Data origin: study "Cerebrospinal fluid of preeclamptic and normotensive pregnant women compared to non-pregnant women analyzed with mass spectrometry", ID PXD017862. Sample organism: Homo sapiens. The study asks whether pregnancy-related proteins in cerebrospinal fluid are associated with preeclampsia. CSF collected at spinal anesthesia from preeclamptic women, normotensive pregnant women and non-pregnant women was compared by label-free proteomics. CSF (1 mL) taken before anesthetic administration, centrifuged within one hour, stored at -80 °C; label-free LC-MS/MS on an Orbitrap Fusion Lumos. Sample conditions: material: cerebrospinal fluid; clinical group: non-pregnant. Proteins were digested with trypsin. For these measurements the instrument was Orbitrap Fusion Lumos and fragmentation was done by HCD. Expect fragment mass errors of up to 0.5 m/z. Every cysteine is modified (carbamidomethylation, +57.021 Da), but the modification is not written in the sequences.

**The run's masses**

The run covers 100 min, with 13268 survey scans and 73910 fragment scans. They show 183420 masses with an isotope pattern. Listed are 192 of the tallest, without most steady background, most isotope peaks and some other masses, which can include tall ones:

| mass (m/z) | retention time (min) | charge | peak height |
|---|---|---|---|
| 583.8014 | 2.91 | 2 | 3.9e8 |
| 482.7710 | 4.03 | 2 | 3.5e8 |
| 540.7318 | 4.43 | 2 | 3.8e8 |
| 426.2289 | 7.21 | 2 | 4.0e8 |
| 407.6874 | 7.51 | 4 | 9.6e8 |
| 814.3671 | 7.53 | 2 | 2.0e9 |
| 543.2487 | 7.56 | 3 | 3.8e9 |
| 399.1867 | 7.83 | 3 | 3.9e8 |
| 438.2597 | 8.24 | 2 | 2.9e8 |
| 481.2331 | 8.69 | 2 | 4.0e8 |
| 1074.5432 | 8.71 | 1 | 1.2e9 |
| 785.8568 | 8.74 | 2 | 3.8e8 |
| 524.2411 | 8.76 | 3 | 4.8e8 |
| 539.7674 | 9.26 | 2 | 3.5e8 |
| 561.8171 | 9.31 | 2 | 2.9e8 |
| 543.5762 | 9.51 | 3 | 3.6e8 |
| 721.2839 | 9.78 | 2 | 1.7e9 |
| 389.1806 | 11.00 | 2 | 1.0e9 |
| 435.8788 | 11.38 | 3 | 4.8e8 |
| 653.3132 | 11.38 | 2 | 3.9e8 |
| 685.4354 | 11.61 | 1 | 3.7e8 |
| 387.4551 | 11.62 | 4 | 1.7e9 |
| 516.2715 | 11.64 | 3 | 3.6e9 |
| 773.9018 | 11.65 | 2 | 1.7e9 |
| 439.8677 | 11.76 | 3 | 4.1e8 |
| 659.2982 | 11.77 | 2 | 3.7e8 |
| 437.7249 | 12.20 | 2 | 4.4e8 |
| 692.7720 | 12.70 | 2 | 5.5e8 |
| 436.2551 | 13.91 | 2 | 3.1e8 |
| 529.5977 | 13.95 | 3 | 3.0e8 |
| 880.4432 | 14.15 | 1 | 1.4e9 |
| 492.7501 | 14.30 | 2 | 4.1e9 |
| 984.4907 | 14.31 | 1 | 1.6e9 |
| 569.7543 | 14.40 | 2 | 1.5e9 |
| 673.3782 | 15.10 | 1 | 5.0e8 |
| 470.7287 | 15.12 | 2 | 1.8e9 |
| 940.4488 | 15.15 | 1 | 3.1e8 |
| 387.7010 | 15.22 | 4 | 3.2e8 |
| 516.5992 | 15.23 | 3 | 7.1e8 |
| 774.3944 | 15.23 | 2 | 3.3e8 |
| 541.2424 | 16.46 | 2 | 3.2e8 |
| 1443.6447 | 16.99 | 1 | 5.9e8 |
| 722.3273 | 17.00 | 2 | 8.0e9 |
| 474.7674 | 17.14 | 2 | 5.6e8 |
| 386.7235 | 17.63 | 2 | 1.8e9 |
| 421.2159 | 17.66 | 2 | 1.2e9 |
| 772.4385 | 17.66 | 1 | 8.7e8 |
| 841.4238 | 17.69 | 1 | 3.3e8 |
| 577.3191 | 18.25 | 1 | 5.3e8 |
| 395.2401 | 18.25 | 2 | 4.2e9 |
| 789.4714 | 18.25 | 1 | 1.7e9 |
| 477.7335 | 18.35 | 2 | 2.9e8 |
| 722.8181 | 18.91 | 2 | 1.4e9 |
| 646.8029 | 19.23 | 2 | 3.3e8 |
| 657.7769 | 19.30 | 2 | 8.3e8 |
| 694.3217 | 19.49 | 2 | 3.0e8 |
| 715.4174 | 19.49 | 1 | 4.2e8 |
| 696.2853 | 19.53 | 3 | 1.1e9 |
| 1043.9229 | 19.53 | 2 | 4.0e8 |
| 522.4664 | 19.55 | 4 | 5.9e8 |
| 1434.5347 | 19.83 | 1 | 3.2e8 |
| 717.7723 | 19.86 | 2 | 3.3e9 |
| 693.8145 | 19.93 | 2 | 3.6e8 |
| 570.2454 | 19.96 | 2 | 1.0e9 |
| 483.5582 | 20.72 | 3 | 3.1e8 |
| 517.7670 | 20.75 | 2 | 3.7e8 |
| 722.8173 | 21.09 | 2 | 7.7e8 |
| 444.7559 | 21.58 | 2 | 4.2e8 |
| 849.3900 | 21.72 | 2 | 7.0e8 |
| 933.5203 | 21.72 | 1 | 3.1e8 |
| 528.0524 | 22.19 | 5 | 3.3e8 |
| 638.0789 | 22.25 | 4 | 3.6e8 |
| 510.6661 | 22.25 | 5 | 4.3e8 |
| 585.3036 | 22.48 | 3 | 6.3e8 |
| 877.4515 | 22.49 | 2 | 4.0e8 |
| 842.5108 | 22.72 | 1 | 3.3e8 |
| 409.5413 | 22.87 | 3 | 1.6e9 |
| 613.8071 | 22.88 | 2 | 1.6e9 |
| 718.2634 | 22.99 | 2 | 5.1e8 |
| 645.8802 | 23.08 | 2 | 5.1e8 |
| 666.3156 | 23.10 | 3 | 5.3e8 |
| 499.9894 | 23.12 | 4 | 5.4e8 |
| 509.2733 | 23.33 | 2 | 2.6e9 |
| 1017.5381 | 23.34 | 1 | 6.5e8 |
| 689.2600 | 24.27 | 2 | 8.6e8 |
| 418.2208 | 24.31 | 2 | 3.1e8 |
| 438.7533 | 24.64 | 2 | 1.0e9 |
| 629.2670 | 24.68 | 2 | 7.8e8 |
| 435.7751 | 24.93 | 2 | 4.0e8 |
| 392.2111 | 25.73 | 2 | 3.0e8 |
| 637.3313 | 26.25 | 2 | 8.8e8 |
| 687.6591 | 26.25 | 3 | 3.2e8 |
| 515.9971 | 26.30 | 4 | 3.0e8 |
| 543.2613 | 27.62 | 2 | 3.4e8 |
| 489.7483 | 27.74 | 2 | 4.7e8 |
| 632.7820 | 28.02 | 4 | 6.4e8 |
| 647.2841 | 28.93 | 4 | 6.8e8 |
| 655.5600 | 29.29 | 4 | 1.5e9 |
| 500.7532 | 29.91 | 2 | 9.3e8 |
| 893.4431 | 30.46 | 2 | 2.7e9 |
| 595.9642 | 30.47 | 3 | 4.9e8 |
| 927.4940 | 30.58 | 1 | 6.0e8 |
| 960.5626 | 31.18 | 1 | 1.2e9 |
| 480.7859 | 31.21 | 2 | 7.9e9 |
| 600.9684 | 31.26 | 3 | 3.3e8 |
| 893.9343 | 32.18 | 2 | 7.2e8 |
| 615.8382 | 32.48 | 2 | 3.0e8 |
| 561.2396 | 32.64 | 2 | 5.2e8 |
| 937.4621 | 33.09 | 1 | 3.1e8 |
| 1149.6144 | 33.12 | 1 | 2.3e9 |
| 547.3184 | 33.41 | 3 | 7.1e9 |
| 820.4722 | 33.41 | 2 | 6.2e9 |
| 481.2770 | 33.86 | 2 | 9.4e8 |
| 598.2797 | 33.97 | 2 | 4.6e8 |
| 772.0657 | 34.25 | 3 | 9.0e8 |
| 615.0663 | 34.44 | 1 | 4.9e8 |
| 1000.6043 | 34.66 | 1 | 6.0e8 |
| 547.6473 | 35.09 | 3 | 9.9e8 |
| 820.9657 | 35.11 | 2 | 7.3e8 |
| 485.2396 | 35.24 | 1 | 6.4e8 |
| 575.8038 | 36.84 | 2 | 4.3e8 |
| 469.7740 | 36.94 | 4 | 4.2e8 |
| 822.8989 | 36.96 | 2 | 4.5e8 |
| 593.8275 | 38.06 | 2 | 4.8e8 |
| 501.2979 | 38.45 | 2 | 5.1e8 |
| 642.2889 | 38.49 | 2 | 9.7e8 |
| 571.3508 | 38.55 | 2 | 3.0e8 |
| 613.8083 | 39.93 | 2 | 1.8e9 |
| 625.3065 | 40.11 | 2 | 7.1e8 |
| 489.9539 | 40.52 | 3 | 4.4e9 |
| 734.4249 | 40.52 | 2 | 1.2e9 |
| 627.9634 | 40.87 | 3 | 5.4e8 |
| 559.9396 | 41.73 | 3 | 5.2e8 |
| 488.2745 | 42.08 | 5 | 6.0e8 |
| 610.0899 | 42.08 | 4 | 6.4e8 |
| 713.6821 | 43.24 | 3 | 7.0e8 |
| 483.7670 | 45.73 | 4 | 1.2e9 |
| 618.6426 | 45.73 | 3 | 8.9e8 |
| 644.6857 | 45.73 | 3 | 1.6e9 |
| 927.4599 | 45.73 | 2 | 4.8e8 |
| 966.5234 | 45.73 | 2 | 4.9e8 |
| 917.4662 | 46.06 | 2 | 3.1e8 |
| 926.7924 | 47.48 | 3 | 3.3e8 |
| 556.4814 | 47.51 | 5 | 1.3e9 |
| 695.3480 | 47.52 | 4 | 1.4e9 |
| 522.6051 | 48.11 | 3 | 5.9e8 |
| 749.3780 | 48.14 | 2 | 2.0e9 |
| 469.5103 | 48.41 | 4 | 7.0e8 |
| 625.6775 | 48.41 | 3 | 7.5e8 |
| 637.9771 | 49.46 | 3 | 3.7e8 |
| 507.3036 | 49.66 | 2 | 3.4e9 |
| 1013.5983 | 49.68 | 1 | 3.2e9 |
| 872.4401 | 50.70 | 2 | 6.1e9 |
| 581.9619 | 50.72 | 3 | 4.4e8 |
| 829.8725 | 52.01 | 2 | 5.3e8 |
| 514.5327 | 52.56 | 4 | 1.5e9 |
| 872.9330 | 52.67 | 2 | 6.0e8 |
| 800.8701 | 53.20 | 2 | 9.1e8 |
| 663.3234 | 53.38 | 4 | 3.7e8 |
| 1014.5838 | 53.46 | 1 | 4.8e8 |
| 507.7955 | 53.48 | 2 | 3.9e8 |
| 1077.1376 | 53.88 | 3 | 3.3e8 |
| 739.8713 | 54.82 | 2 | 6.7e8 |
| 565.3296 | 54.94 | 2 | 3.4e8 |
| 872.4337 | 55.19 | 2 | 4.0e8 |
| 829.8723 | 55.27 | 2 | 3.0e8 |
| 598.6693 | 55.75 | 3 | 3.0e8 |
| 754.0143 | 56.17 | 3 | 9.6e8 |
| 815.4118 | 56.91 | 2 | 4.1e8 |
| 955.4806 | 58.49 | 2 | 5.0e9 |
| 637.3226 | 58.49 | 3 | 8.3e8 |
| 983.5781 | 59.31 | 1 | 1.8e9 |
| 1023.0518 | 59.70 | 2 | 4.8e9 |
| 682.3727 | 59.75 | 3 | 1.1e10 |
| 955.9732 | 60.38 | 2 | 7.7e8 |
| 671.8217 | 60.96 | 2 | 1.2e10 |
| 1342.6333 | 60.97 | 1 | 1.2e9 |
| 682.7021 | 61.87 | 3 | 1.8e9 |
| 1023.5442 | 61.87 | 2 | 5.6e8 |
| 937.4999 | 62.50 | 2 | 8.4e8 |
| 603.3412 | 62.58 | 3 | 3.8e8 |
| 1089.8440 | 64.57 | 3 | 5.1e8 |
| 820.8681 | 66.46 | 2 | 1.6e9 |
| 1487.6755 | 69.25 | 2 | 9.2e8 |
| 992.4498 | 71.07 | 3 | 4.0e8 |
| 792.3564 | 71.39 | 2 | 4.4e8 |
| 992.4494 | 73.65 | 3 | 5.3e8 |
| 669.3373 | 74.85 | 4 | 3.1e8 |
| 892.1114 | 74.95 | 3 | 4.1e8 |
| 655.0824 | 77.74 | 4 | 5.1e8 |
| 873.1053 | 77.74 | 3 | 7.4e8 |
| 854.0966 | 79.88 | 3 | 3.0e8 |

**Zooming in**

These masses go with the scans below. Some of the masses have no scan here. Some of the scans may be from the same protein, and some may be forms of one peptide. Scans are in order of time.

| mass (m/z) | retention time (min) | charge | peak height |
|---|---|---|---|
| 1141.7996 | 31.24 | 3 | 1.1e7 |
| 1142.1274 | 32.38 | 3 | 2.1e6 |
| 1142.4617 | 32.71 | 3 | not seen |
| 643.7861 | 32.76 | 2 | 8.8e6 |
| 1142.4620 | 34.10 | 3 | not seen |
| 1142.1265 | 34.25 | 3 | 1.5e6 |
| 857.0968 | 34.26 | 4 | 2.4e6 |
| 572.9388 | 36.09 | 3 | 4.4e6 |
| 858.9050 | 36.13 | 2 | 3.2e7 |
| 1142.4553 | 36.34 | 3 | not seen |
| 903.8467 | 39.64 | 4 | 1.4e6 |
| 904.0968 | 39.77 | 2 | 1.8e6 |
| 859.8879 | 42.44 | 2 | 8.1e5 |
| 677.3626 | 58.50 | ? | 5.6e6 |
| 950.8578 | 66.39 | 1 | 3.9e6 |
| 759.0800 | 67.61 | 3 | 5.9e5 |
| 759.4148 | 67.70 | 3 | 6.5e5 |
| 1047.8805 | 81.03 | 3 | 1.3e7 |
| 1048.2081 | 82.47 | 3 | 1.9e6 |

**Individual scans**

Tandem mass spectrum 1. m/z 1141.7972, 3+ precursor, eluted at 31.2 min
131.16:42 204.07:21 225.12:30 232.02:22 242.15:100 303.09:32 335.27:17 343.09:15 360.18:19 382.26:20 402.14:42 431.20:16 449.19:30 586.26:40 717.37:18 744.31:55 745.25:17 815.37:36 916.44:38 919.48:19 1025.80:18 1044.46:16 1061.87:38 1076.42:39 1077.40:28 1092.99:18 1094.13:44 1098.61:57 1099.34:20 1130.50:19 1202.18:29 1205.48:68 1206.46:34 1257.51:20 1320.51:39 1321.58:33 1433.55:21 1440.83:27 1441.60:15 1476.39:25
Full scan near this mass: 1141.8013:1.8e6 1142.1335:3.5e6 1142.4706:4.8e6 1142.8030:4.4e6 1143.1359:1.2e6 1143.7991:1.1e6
Proposed sequence: IQCAAGYEQSEHNVCQDIDECTAGTHNCR (confidence 99%)
Protein: EGF-containing fibulin-like extracellular matrix protein 1 (EFEMP1, Q12805)
Interpreted peaks:
y3++ or b2-NH3 225.12
b2 242.15
y2 335.27
b3 402.14
y3-H2O 431.20
y3 449.19
y4 586.26
y12++ 717.37
y6 744.31
y6 13C 745.25
y7 815.37
y8 916.44
y17++ 1025.80
y9 1076.42
y9 13C 1077.40
y18++ 1094.13
y20++ 1202.18
y10 1205.48
y10 13C 1206.46
y11 1320.51
y11 13C 1321.58
y12 1433.55
y24++ 1440.83
y25++ 1476.39

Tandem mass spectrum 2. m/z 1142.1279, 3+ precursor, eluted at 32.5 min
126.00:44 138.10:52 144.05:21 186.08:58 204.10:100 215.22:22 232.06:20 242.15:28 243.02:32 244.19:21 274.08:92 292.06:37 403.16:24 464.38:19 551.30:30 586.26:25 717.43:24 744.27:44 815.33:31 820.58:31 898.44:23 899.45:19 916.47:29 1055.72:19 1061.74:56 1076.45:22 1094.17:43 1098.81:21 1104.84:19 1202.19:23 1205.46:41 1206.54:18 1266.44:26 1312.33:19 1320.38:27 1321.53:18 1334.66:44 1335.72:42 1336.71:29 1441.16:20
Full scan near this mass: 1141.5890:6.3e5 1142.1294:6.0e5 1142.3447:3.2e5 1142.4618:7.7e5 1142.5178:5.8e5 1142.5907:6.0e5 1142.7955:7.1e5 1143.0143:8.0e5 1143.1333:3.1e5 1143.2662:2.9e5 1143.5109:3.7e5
Proposed sequence: IQCAAGYEQ(+0.98)SEHNVCQDIDECTAGTHNCR (confidence 25%) or IQCAAGYEQSEHNVCQ(+0.98)DIDECTAGTHNCR (confidence 20%) or IQCAAGYEQSEHN(+0.98)VCQDIDECTAGTHNCR (confidence 20%) or IQ(+0.98)CAAGYEQSEHNVCQDIDECTAGTHNCR (confidence 20%) or other (confidence 15%)
The fragments leave the site open.
Protein: EGF-containing fibulin-like extracellular matrix protein 1 (EFEMP1, Q12805)
Interpreted peaks (top candidate):
b2 242.15
y4 586.26
y12++ 717.43
y6 744.27
y7 815.33
y8-H2O 898.44
y8 916.47
y27+++ 1061.74
y9 1076.45
y18++ 1094.17
y28+++ 1104.84
y20++ 1202.19
y10 1205.46
y10 13C 1206.54
y21++ 1266.44
y11 1320.38
y11 13C 1321.53
y24++ 1441.16

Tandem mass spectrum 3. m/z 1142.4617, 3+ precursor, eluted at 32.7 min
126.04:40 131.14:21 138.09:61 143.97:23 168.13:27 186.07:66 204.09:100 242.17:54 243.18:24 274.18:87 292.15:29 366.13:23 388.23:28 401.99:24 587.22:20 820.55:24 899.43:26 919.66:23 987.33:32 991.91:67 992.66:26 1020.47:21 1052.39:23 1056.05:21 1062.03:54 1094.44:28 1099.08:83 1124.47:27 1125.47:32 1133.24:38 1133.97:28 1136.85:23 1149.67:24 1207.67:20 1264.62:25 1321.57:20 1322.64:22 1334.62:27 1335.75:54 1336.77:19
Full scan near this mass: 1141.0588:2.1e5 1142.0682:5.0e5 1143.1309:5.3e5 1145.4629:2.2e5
Proposed sequence: not identified

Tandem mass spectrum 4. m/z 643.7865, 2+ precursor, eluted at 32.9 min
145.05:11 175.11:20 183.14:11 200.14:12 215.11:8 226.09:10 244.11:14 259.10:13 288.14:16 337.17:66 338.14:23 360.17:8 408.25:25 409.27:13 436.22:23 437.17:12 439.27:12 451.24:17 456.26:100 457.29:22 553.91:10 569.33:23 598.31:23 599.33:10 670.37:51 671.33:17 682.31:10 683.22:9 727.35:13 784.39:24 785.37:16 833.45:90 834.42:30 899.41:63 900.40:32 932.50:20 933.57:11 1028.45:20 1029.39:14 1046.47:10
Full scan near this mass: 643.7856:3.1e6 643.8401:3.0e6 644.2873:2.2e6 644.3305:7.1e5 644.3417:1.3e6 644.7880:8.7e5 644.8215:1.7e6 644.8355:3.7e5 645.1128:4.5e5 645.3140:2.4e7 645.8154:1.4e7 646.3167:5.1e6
Proposed sequence: SGNEN(+0.98)GEFYLR (confidence 90%)
Protein: EGF-containing fibulin-like extracellular matrix protein 1 (EFEMP1, Q12805)
Interpreted peaks:
b2 145.05
y1 175.11
b3 259.10
y2 288.14
a4 360.17
y3 451.24
y4 598.31
y4 13C 599.33
y5 727.35
y6 784.39
y7 899.41
y7 13C 900.40
y8 1028.45
y8 13C 1029.39

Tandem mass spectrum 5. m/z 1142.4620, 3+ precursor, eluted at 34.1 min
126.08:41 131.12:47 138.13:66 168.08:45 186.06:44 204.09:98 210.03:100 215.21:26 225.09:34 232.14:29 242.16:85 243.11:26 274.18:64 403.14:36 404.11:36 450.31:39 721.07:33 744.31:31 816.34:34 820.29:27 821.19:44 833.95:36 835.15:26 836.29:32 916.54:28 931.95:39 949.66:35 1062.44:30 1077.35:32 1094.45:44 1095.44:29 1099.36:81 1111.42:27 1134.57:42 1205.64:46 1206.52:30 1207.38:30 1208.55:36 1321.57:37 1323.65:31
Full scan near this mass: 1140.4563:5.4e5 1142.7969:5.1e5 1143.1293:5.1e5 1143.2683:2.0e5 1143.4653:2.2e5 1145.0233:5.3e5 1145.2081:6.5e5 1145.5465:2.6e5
Proposed sequence: no peptide assigned

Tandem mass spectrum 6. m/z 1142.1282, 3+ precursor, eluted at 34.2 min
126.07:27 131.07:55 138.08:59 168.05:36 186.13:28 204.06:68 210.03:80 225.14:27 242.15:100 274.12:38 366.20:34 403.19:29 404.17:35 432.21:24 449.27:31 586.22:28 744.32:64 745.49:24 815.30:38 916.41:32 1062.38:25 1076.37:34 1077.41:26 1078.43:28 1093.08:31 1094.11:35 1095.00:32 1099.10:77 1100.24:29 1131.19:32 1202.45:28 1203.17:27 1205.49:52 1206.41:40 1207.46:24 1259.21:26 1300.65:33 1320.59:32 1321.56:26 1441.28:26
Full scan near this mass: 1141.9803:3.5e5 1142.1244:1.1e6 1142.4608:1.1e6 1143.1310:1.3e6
Proposed sequence: IQCAAGYEQSEHN(+0.98)VCQDIDECTAGTHNCR (confidence 45%) or IQCAAGYEQSEHNVCQ(+0.98)DIDECTAGTHNCR (confidence 20%) or IQCAAGYEQ(+0.98)SEHNVCQDIDECTAGTHNCR (confidence 20%) or other (confidence 15%)
The fragments leave the site open.
Protein: EGF-containing fibulin-like extracellular matrix protein 1 (EFEMP1, Q12805)
Interpreted peaks (top candidate):
y2++ 168.05
b2-NH3 or y3++ 225.14
b2 242.15
y3-NH3 432.21
y3 449.27
y4 586.22
y6 744.32
y7 815.30
y8 916.41
y9 1076.37
y9 13C 1077.41
b28-H2O+++ or b28-NH3+++ 1078.43
y20++ 1202.45
y10 1205.49
y10 13C 1206.41
y11 1320.59
y11 13C 1321.56
y24++ 1441.28

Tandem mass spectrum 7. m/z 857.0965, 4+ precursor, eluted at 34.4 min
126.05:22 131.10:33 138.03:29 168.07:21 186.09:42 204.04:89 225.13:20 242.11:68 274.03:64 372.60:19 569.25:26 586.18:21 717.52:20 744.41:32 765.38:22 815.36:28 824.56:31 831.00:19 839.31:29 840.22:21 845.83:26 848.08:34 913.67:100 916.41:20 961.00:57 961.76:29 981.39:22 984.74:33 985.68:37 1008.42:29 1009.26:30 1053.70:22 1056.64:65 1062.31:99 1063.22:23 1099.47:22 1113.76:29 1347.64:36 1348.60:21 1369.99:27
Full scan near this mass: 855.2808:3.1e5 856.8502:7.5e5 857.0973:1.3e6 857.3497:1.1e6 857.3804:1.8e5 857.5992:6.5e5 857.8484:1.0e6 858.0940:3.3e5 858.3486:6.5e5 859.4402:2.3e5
Proposed sequence: IQCAAGYEQSEHN(+0.98)VCQDIDECTAGTHNCR at M+1 (confidence 40%) or IQCAAGYEQSEHNVCQ(+0.98)DIDECTAGTHNCR at M+1 (confidence 30%) or IQCAAGYEQ(+0.98)SEHNVCQ(+0.98)DIDECTAGTHNCR (confidence 10%) or IQCAAGYEQSEHN(+0.98)VCQ(+0.98)DIDECTAGTHNCR (confidence 5%) or other (confidence 15%)
Protein: EGF-containing fibulin-like extracellular matrix protein 1 (EFEMP1, Q12805)
Interpreted peaks (top candidate):
y2++ 168.07
b2-NH3 or y3++ 225.13
b2 242.11
y6++ 372.60
y4-NH3 569.25
y4 586.18
y12++ 717.52
y6 744.41
y7 815.36
y8 916.41
y24+++ 961.00
y25+++ 984.74
y26+++ 1008.42
b24++ 1369.99

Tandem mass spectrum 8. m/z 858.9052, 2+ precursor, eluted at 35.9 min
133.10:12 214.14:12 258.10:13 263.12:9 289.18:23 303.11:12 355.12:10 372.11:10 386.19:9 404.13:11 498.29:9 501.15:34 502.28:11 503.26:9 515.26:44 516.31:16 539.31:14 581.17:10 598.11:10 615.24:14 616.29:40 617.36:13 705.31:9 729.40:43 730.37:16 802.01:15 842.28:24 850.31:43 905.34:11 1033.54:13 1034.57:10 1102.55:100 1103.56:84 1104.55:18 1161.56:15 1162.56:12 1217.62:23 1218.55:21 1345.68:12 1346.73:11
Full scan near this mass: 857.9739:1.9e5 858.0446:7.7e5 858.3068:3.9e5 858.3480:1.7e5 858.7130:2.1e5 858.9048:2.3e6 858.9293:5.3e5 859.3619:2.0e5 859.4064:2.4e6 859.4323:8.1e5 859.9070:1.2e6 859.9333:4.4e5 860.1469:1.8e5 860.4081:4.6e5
Proposed sequence: NPCQDPYILTPENR (confidence 99%)
Protein: EGF-containing fibulin-like extracellular matrix protein 1 (EFEMP1, Q12805)
Interpreted peaks:
y2 289.18
b3-NH3 355.12
b3 372.11
y4-NH3 498.29
y4 515.26
y4 13C 516.31
b5-NH3 598.11
b5 615.24
y5 616.29
y5 13C 617.36
y6 729.40
y6 13C 730.37
y13++ 802.01
prec-H2O++ 850.31
y9 1102.55
y9 13C 1103.56
y10 1217.62
y10 13C 1218.55
y11 1345.68
y11 13C 1346.73

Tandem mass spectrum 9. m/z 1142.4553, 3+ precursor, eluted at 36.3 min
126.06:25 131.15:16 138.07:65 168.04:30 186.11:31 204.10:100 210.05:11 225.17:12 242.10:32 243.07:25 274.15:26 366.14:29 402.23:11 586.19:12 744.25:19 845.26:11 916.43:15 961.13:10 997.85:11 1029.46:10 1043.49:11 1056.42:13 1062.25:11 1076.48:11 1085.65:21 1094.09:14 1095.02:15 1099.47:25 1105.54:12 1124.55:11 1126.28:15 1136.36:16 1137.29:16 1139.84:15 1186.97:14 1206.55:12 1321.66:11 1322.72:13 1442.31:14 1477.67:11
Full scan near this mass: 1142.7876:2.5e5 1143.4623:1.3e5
Proposed sequence: IQCAAGYEQSEHN(+0.98)VCQ(+0.98)DIDECTAGTHNCR (confidence 25%) or IQCAAGYEQ(+0.98)SEHNVCQ(+0.98)DIDECTAGTHNCR (confidence 10%) or IQCAAGYEQ(+0.98)SEHN(+0.98)VCQDIDECTAGTHNCR (confidence 10%) or other (confidence 55%)
The fragments leave the site open.
Protein: EGF-containing fibulin-like extracellular matrix protein 1 (EFEMP1, Q12805), if the peptide is right
Interpreted peaks (top candidate):
y2++ 168.04
y3++ or b2-NH3 225.17
b2 242.10
b3 402.23
y4 586.19
y6 744.25
y21+++ 845.26
y8 916.43
y27+++ 1062.25
y9 1076.48
y18++ 1095.02

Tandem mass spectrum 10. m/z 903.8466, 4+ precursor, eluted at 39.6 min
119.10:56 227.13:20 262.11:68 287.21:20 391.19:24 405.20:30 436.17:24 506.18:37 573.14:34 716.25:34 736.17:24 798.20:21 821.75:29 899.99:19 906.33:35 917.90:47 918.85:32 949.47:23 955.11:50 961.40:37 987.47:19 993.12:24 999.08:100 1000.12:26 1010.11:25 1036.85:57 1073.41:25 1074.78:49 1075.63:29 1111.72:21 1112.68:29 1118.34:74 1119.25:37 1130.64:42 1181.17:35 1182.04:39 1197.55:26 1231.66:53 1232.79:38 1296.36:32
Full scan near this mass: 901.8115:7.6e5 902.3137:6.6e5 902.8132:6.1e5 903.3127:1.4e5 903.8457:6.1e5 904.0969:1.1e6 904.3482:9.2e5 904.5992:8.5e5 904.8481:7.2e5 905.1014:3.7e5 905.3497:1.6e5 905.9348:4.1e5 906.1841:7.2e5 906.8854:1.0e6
Proposed sequence: TCQ(+0.98)DINECETTNECREDEMCWNYHGGFR (confidence 95%)
Protein: EGF-containing fibulin-like extracellular matrix protein 1 (EFEMP1, Q12805)
Interpreted peaks:
b2 262.11
y5++ 287.21
b3 391.19
y4 436.17
b4 506.18
y5 573.14
y16+++ or b6-NH3 716.25
y6 736.17
y19+++ 821.75
y21+++ 917.90
y23-H2O+++ or y23-NH3+++ 993.12
y23+++ 999.08
y24+++ or y8 1036.85
y16++ 1073.41
y25+++ 1074.78
y17++ 1130.64
y18++ 1181.17
y19++ 1231.66
y20++ 1296.36

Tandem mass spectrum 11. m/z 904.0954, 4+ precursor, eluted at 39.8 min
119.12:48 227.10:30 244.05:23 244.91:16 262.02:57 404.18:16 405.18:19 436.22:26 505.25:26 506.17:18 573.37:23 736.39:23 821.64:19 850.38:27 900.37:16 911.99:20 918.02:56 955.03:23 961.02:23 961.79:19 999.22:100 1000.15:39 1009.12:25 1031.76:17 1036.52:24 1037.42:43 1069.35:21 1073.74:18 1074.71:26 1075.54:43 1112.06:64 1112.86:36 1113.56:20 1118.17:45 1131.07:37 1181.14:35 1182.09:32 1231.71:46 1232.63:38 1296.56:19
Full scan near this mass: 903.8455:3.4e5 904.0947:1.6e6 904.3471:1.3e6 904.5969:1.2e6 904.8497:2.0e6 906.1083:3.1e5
Proposed sequence: TCQDINECETTN(+0.98)ECREDEMCWNYHGGFR at M+1 (confidence 65%) or TCQ(+0.98)DINECETTN(+0.98)ECREDEMCWNYHGGFR (confidence 10%) or TCQDIN(+0.98)ECETTN(+0.98)ECREDEMCWNYHGGFR (confidence 5%) or other (confidence 20%)
Protein: EGF-containing fibulin-like extracellular matrix protein 1 (EFEMP1, Q12805), if the peptide is right
Interpreted peaks (top candidate):
b2-H2O 244.05
b2 262.02
y4 436.22
b4 505.25
y5 573.37
y6 736.39
y19+++ 821.64
y7 850.38
y21+++ 918.02
y22+++ 961.02
y23+++ 999.22
y15++ 1009.12
y8 1036.52
y16++ 1073.74
y25+++ 1075.54
y26+++ 1118.17
y17++ 1131.07
y18++ 1181.14
y19++ 1231.71
y20++ 1296.56

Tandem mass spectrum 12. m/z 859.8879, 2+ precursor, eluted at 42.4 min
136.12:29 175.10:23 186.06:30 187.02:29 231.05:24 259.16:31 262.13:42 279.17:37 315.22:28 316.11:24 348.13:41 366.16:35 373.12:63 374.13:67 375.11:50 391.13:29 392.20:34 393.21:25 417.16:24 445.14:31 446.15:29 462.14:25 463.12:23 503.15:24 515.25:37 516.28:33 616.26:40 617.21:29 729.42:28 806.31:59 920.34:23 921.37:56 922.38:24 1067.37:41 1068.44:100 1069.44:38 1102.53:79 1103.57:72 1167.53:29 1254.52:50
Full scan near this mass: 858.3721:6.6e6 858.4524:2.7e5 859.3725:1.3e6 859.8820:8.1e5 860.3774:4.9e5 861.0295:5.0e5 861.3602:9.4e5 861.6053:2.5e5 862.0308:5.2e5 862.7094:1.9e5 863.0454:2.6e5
Compared with scan 8, the neutral mass is about 1.97 Da heavier. Recurring here: that scan's y4, y5, y6 and y9.
Proposed sequence: N(+0.98)PCQ(+0.98)DPYILTPENR (confidence 95%)
Protein: EGF-containing fibulin-like extracellular matrix protein 1 (EFEMP1, Q12805)
Interpreted peaks:
Y immonium 136.12
y1 175.10
b3 373.12
y8++ 503.15
y4 515.25
y5 616.26
b5 617.21
y6 729.42
y9 1102.53

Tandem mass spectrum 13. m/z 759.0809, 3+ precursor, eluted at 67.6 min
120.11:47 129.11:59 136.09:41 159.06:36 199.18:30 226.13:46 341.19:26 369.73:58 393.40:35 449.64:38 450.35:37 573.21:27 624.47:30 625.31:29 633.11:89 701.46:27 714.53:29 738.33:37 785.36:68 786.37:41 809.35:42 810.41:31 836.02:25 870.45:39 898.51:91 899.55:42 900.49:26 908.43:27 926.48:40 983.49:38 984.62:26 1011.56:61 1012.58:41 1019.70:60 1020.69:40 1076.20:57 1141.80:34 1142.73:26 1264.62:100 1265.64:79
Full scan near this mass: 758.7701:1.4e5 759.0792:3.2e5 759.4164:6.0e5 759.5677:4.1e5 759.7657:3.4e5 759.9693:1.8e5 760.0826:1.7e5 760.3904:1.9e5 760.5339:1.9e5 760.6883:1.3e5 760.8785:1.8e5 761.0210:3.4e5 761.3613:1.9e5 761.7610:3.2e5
Proposed sequence: RLAACVNLIPQITSIYEWK (confidence 90%)
Protein: Protein CutA (CUTA, O60888)
Interpreted peaks:
a1 or y1-H2O 129.11
Y immonium 136.09
W immonium 159.06
b3 341.19
y5++ 369.73
b7++ 393.40
b8++ 449.64
y4 625.31
y10++ 633.11
y5 738.33
b7 785.36
b7 13C 786.37
b8 898.51
b8 13C 899.55
y7-H2O 908.43
y7 926.48
b9 1011.56
b9 13C 1012.58
y10 1264.62
y10 13C 1265.64

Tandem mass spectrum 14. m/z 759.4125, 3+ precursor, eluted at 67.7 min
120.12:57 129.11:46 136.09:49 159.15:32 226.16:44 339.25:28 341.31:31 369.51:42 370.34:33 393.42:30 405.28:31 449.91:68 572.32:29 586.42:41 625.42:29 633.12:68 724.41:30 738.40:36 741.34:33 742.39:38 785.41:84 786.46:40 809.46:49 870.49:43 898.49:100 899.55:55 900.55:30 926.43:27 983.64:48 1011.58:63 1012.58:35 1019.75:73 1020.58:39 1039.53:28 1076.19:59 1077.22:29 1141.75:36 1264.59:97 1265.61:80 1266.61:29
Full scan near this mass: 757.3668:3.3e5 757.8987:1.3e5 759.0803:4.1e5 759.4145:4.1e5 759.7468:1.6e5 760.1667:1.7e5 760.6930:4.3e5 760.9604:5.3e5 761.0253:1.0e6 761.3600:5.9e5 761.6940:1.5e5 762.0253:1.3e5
Proposed sequence: RLAACVNLIPQITSIYEWK at M+1 (confidence 70%) or RLAACVNLIPQ(+0.98)ITSIYEWK (confidence 15%) or other (confidence 15%)
Protein: Protein CutA (CUTA, O60888)
Interpreted peaks (top candidate):
a1 or y1-H2O 129.11
Y immonium 136.09
W immonium 159.15
b3 341.31
b7++ 393.42
b8++ 449.91
b5 572.32
y4 625.42
y10++ 633.12
y5 738.40
b7 785.41
b7 13C 786.46
b8 898.49
b8 13C 899.55
y7 926.43
b9 1011.58
b9 13C 1012.58
y8 1039.53
y10 1264.59
y10 13C 1265.61

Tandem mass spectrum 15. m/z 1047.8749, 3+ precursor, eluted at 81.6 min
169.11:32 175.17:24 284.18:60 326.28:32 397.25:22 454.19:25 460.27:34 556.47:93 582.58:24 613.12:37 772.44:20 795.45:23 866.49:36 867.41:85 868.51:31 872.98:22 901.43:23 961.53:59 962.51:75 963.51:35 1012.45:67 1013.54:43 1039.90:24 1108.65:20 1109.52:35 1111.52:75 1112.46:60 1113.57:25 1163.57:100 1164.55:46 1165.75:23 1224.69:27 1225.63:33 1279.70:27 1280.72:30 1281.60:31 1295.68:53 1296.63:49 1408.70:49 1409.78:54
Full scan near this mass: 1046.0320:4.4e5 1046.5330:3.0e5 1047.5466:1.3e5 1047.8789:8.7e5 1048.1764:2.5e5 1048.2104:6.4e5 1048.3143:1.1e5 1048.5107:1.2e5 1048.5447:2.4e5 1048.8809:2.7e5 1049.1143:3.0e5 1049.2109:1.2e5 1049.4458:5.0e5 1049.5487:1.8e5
Proposed sequence: SVHPYEVAEVIALPVEQGNFPYLQ(+0.98)WVR (confidence 35%) or SVHPYEVAEVIALPVEQ(+0.98)GNFPYLQWVR (confidence 25%) or SVHPYEVAEVIALPVEQGN(+0.98)FPYLQWVR (confidence 25%) or SVHPYEVAEVIALPVEQGNFPYLQWVR at M+1 (confidence 5%)
Protein: Protein CutA (CUTA, O60888)
Interpreted peaks (top candidate):
b2-H2O 169.11
y1 175.17
y3 460.27
b10++ 556.47
b11++ 613.12
y14++ or b16++ 867.41
y7 962.51
y7 13C 963.51
b9 1012.45
b9 13C 1013.54
y8 1109.52
b10 1111.52
b10 13C 1112.46
b11 1224.69
y22++ 1279.70
y10 1280.72
b12 1295.68
b12 13C 1296.63
y11 1408.70
y24++ 1409.78

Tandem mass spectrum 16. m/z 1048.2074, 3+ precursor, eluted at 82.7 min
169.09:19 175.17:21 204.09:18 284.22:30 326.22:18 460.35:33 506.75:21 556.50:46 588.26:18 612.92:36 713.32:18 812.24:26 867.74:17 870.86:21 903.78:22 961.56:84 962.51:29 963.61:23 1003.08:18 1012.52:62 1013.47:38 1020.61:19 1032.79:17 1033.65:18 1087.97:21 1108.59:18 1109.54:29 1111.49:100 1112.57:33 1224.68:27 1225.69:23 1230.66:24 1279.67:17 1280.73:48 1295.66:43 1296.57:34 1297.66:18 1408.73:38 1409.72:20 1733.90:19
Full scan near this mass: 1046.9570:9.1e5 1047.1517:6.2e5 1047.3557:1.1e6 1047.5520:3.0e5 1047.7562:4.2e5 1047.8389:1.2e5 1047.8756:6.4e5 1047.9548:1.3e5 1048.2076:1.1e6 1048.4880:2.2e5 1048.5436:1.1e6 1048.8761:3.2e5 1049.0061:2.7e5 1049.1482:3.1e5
Proposed sequence: SVHPYEVAEVIALPVEQGN(+0.98)FPYLQWVR at M+1 (confidence 80%) or SVHPYEVAEVIALPVEQ(+0.98)GNFPYLQWVR at M+1 (confidence 10%)
Protein: Protein CutA (CUTA, O60888)
Interpreted peaks (top candidate):
b2-H2O 169.09
y1 175.17
y3 460.35
b9++ 506.75
b10++ 556.50
y4 588.26
b11++ 612.92
b6 713.32
y14++ or b16++ 867.74
y7 961.56
y7 13C 962.51
b9 1012.52
b9 13C 1013.47
y8 1108.59
b10 1111.49
b10 13C 1112.57
b11 1224.68
b11 13C 1225.69
y22++ 1279.67
y10 1280.73
b12 1295.66
b12 13C 1296.57
y11 1408.73
y14 or b16 1733.90

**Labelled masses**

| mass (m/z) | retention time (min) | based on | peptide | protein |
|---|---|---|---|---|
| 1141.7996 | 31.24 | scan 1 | IQCAAGYEQSEHNVCQDIDECTAGTHNCR | EFEMP1 |
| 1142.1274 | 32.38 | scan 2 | IQCAAGYEQ(+0.98)SEHNVCQDIDECTAGTHNCR (site uncertain) | EFEMP1 |
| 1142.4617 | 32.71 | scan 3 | unknown | - |
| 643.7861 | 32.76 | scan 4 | SGNEN(+0.98)GEFYLR | EFEMP1 |
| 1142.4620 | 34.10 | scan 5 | unknown | - |
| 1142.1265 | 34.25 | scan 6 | IQCAAGYEQSEHN(+0.98)VCQDIDECTAGTHNCR (site uncertain) | EFEMP1 |
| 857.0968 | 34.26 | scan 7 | IQCAAGYEQSEHN(+0.98)VCQDIDECTAGTHNCR at M+1 (modification uncertain) | EFEMP1 |
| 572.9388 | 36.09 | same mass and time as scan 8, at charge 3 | NPCQDPYILTPENR | EFEMP1 |
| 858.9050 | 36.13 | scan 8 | NPCQDPYILTPENR | EFEMP1 |
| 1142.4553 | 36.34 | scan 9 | IQCAAGYEQSEHN(+0.98)VCQ(+0.98)DIDECTAGTHNCR (only a guess) | EFEMP1, if the peptide is right |
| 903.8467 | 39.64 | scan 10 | TCQ(+0.98)DINECETTNECREDEMCWNYHGGFR | EFEMP1 |
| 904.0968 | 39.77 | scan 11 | TCQDINECETTN(+0.98)ECREDEMCWNYHGGFR at M+1 (uncertain) | EFEMP1, if the peptide is right |
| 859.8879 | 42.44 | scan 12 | N(+0.98)PCQ(+0.98)DPYILTPENR | EFEMP1 |
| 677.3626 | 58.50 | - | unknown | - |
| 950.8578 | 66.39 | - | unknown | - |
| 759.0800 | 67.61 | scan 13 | RLAACVNLIPQITSIYEWK | CUTA |
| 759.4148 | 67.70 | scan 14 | RLAACVNLIPQITSIYEWK at M+1 (modification uncertain) | CUTA |
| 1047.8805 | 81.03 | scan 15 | SVHPYEVAEVIALPVEQGNFPYLQ(+0.98)WVR (modification uncertain) | CUTA |
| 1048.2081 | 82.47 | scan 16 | SVHPYEVAEVIALPVEQGN(+0.98)FPYLQWVR at M+1 (uncertain) | CUTA |

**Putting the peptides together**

- Scans 1, 2, 4, 6, 7, 8, 10 and 12: 4 peptides of EGF-containing fibulin-like extracellular matrix protein 1 (EFEMP1, Q12805). These scans cover residues 157-185, 331-358, 363-376 and 430-440 of its 493 residues. Scans 9 and 11 may belong here too.
- Scans 13, 14, 15 and 16: 2 peptides of Protein CutA (CUTA, O60888). These scans cover residues 92-110 and 139-165 of its 179 residues.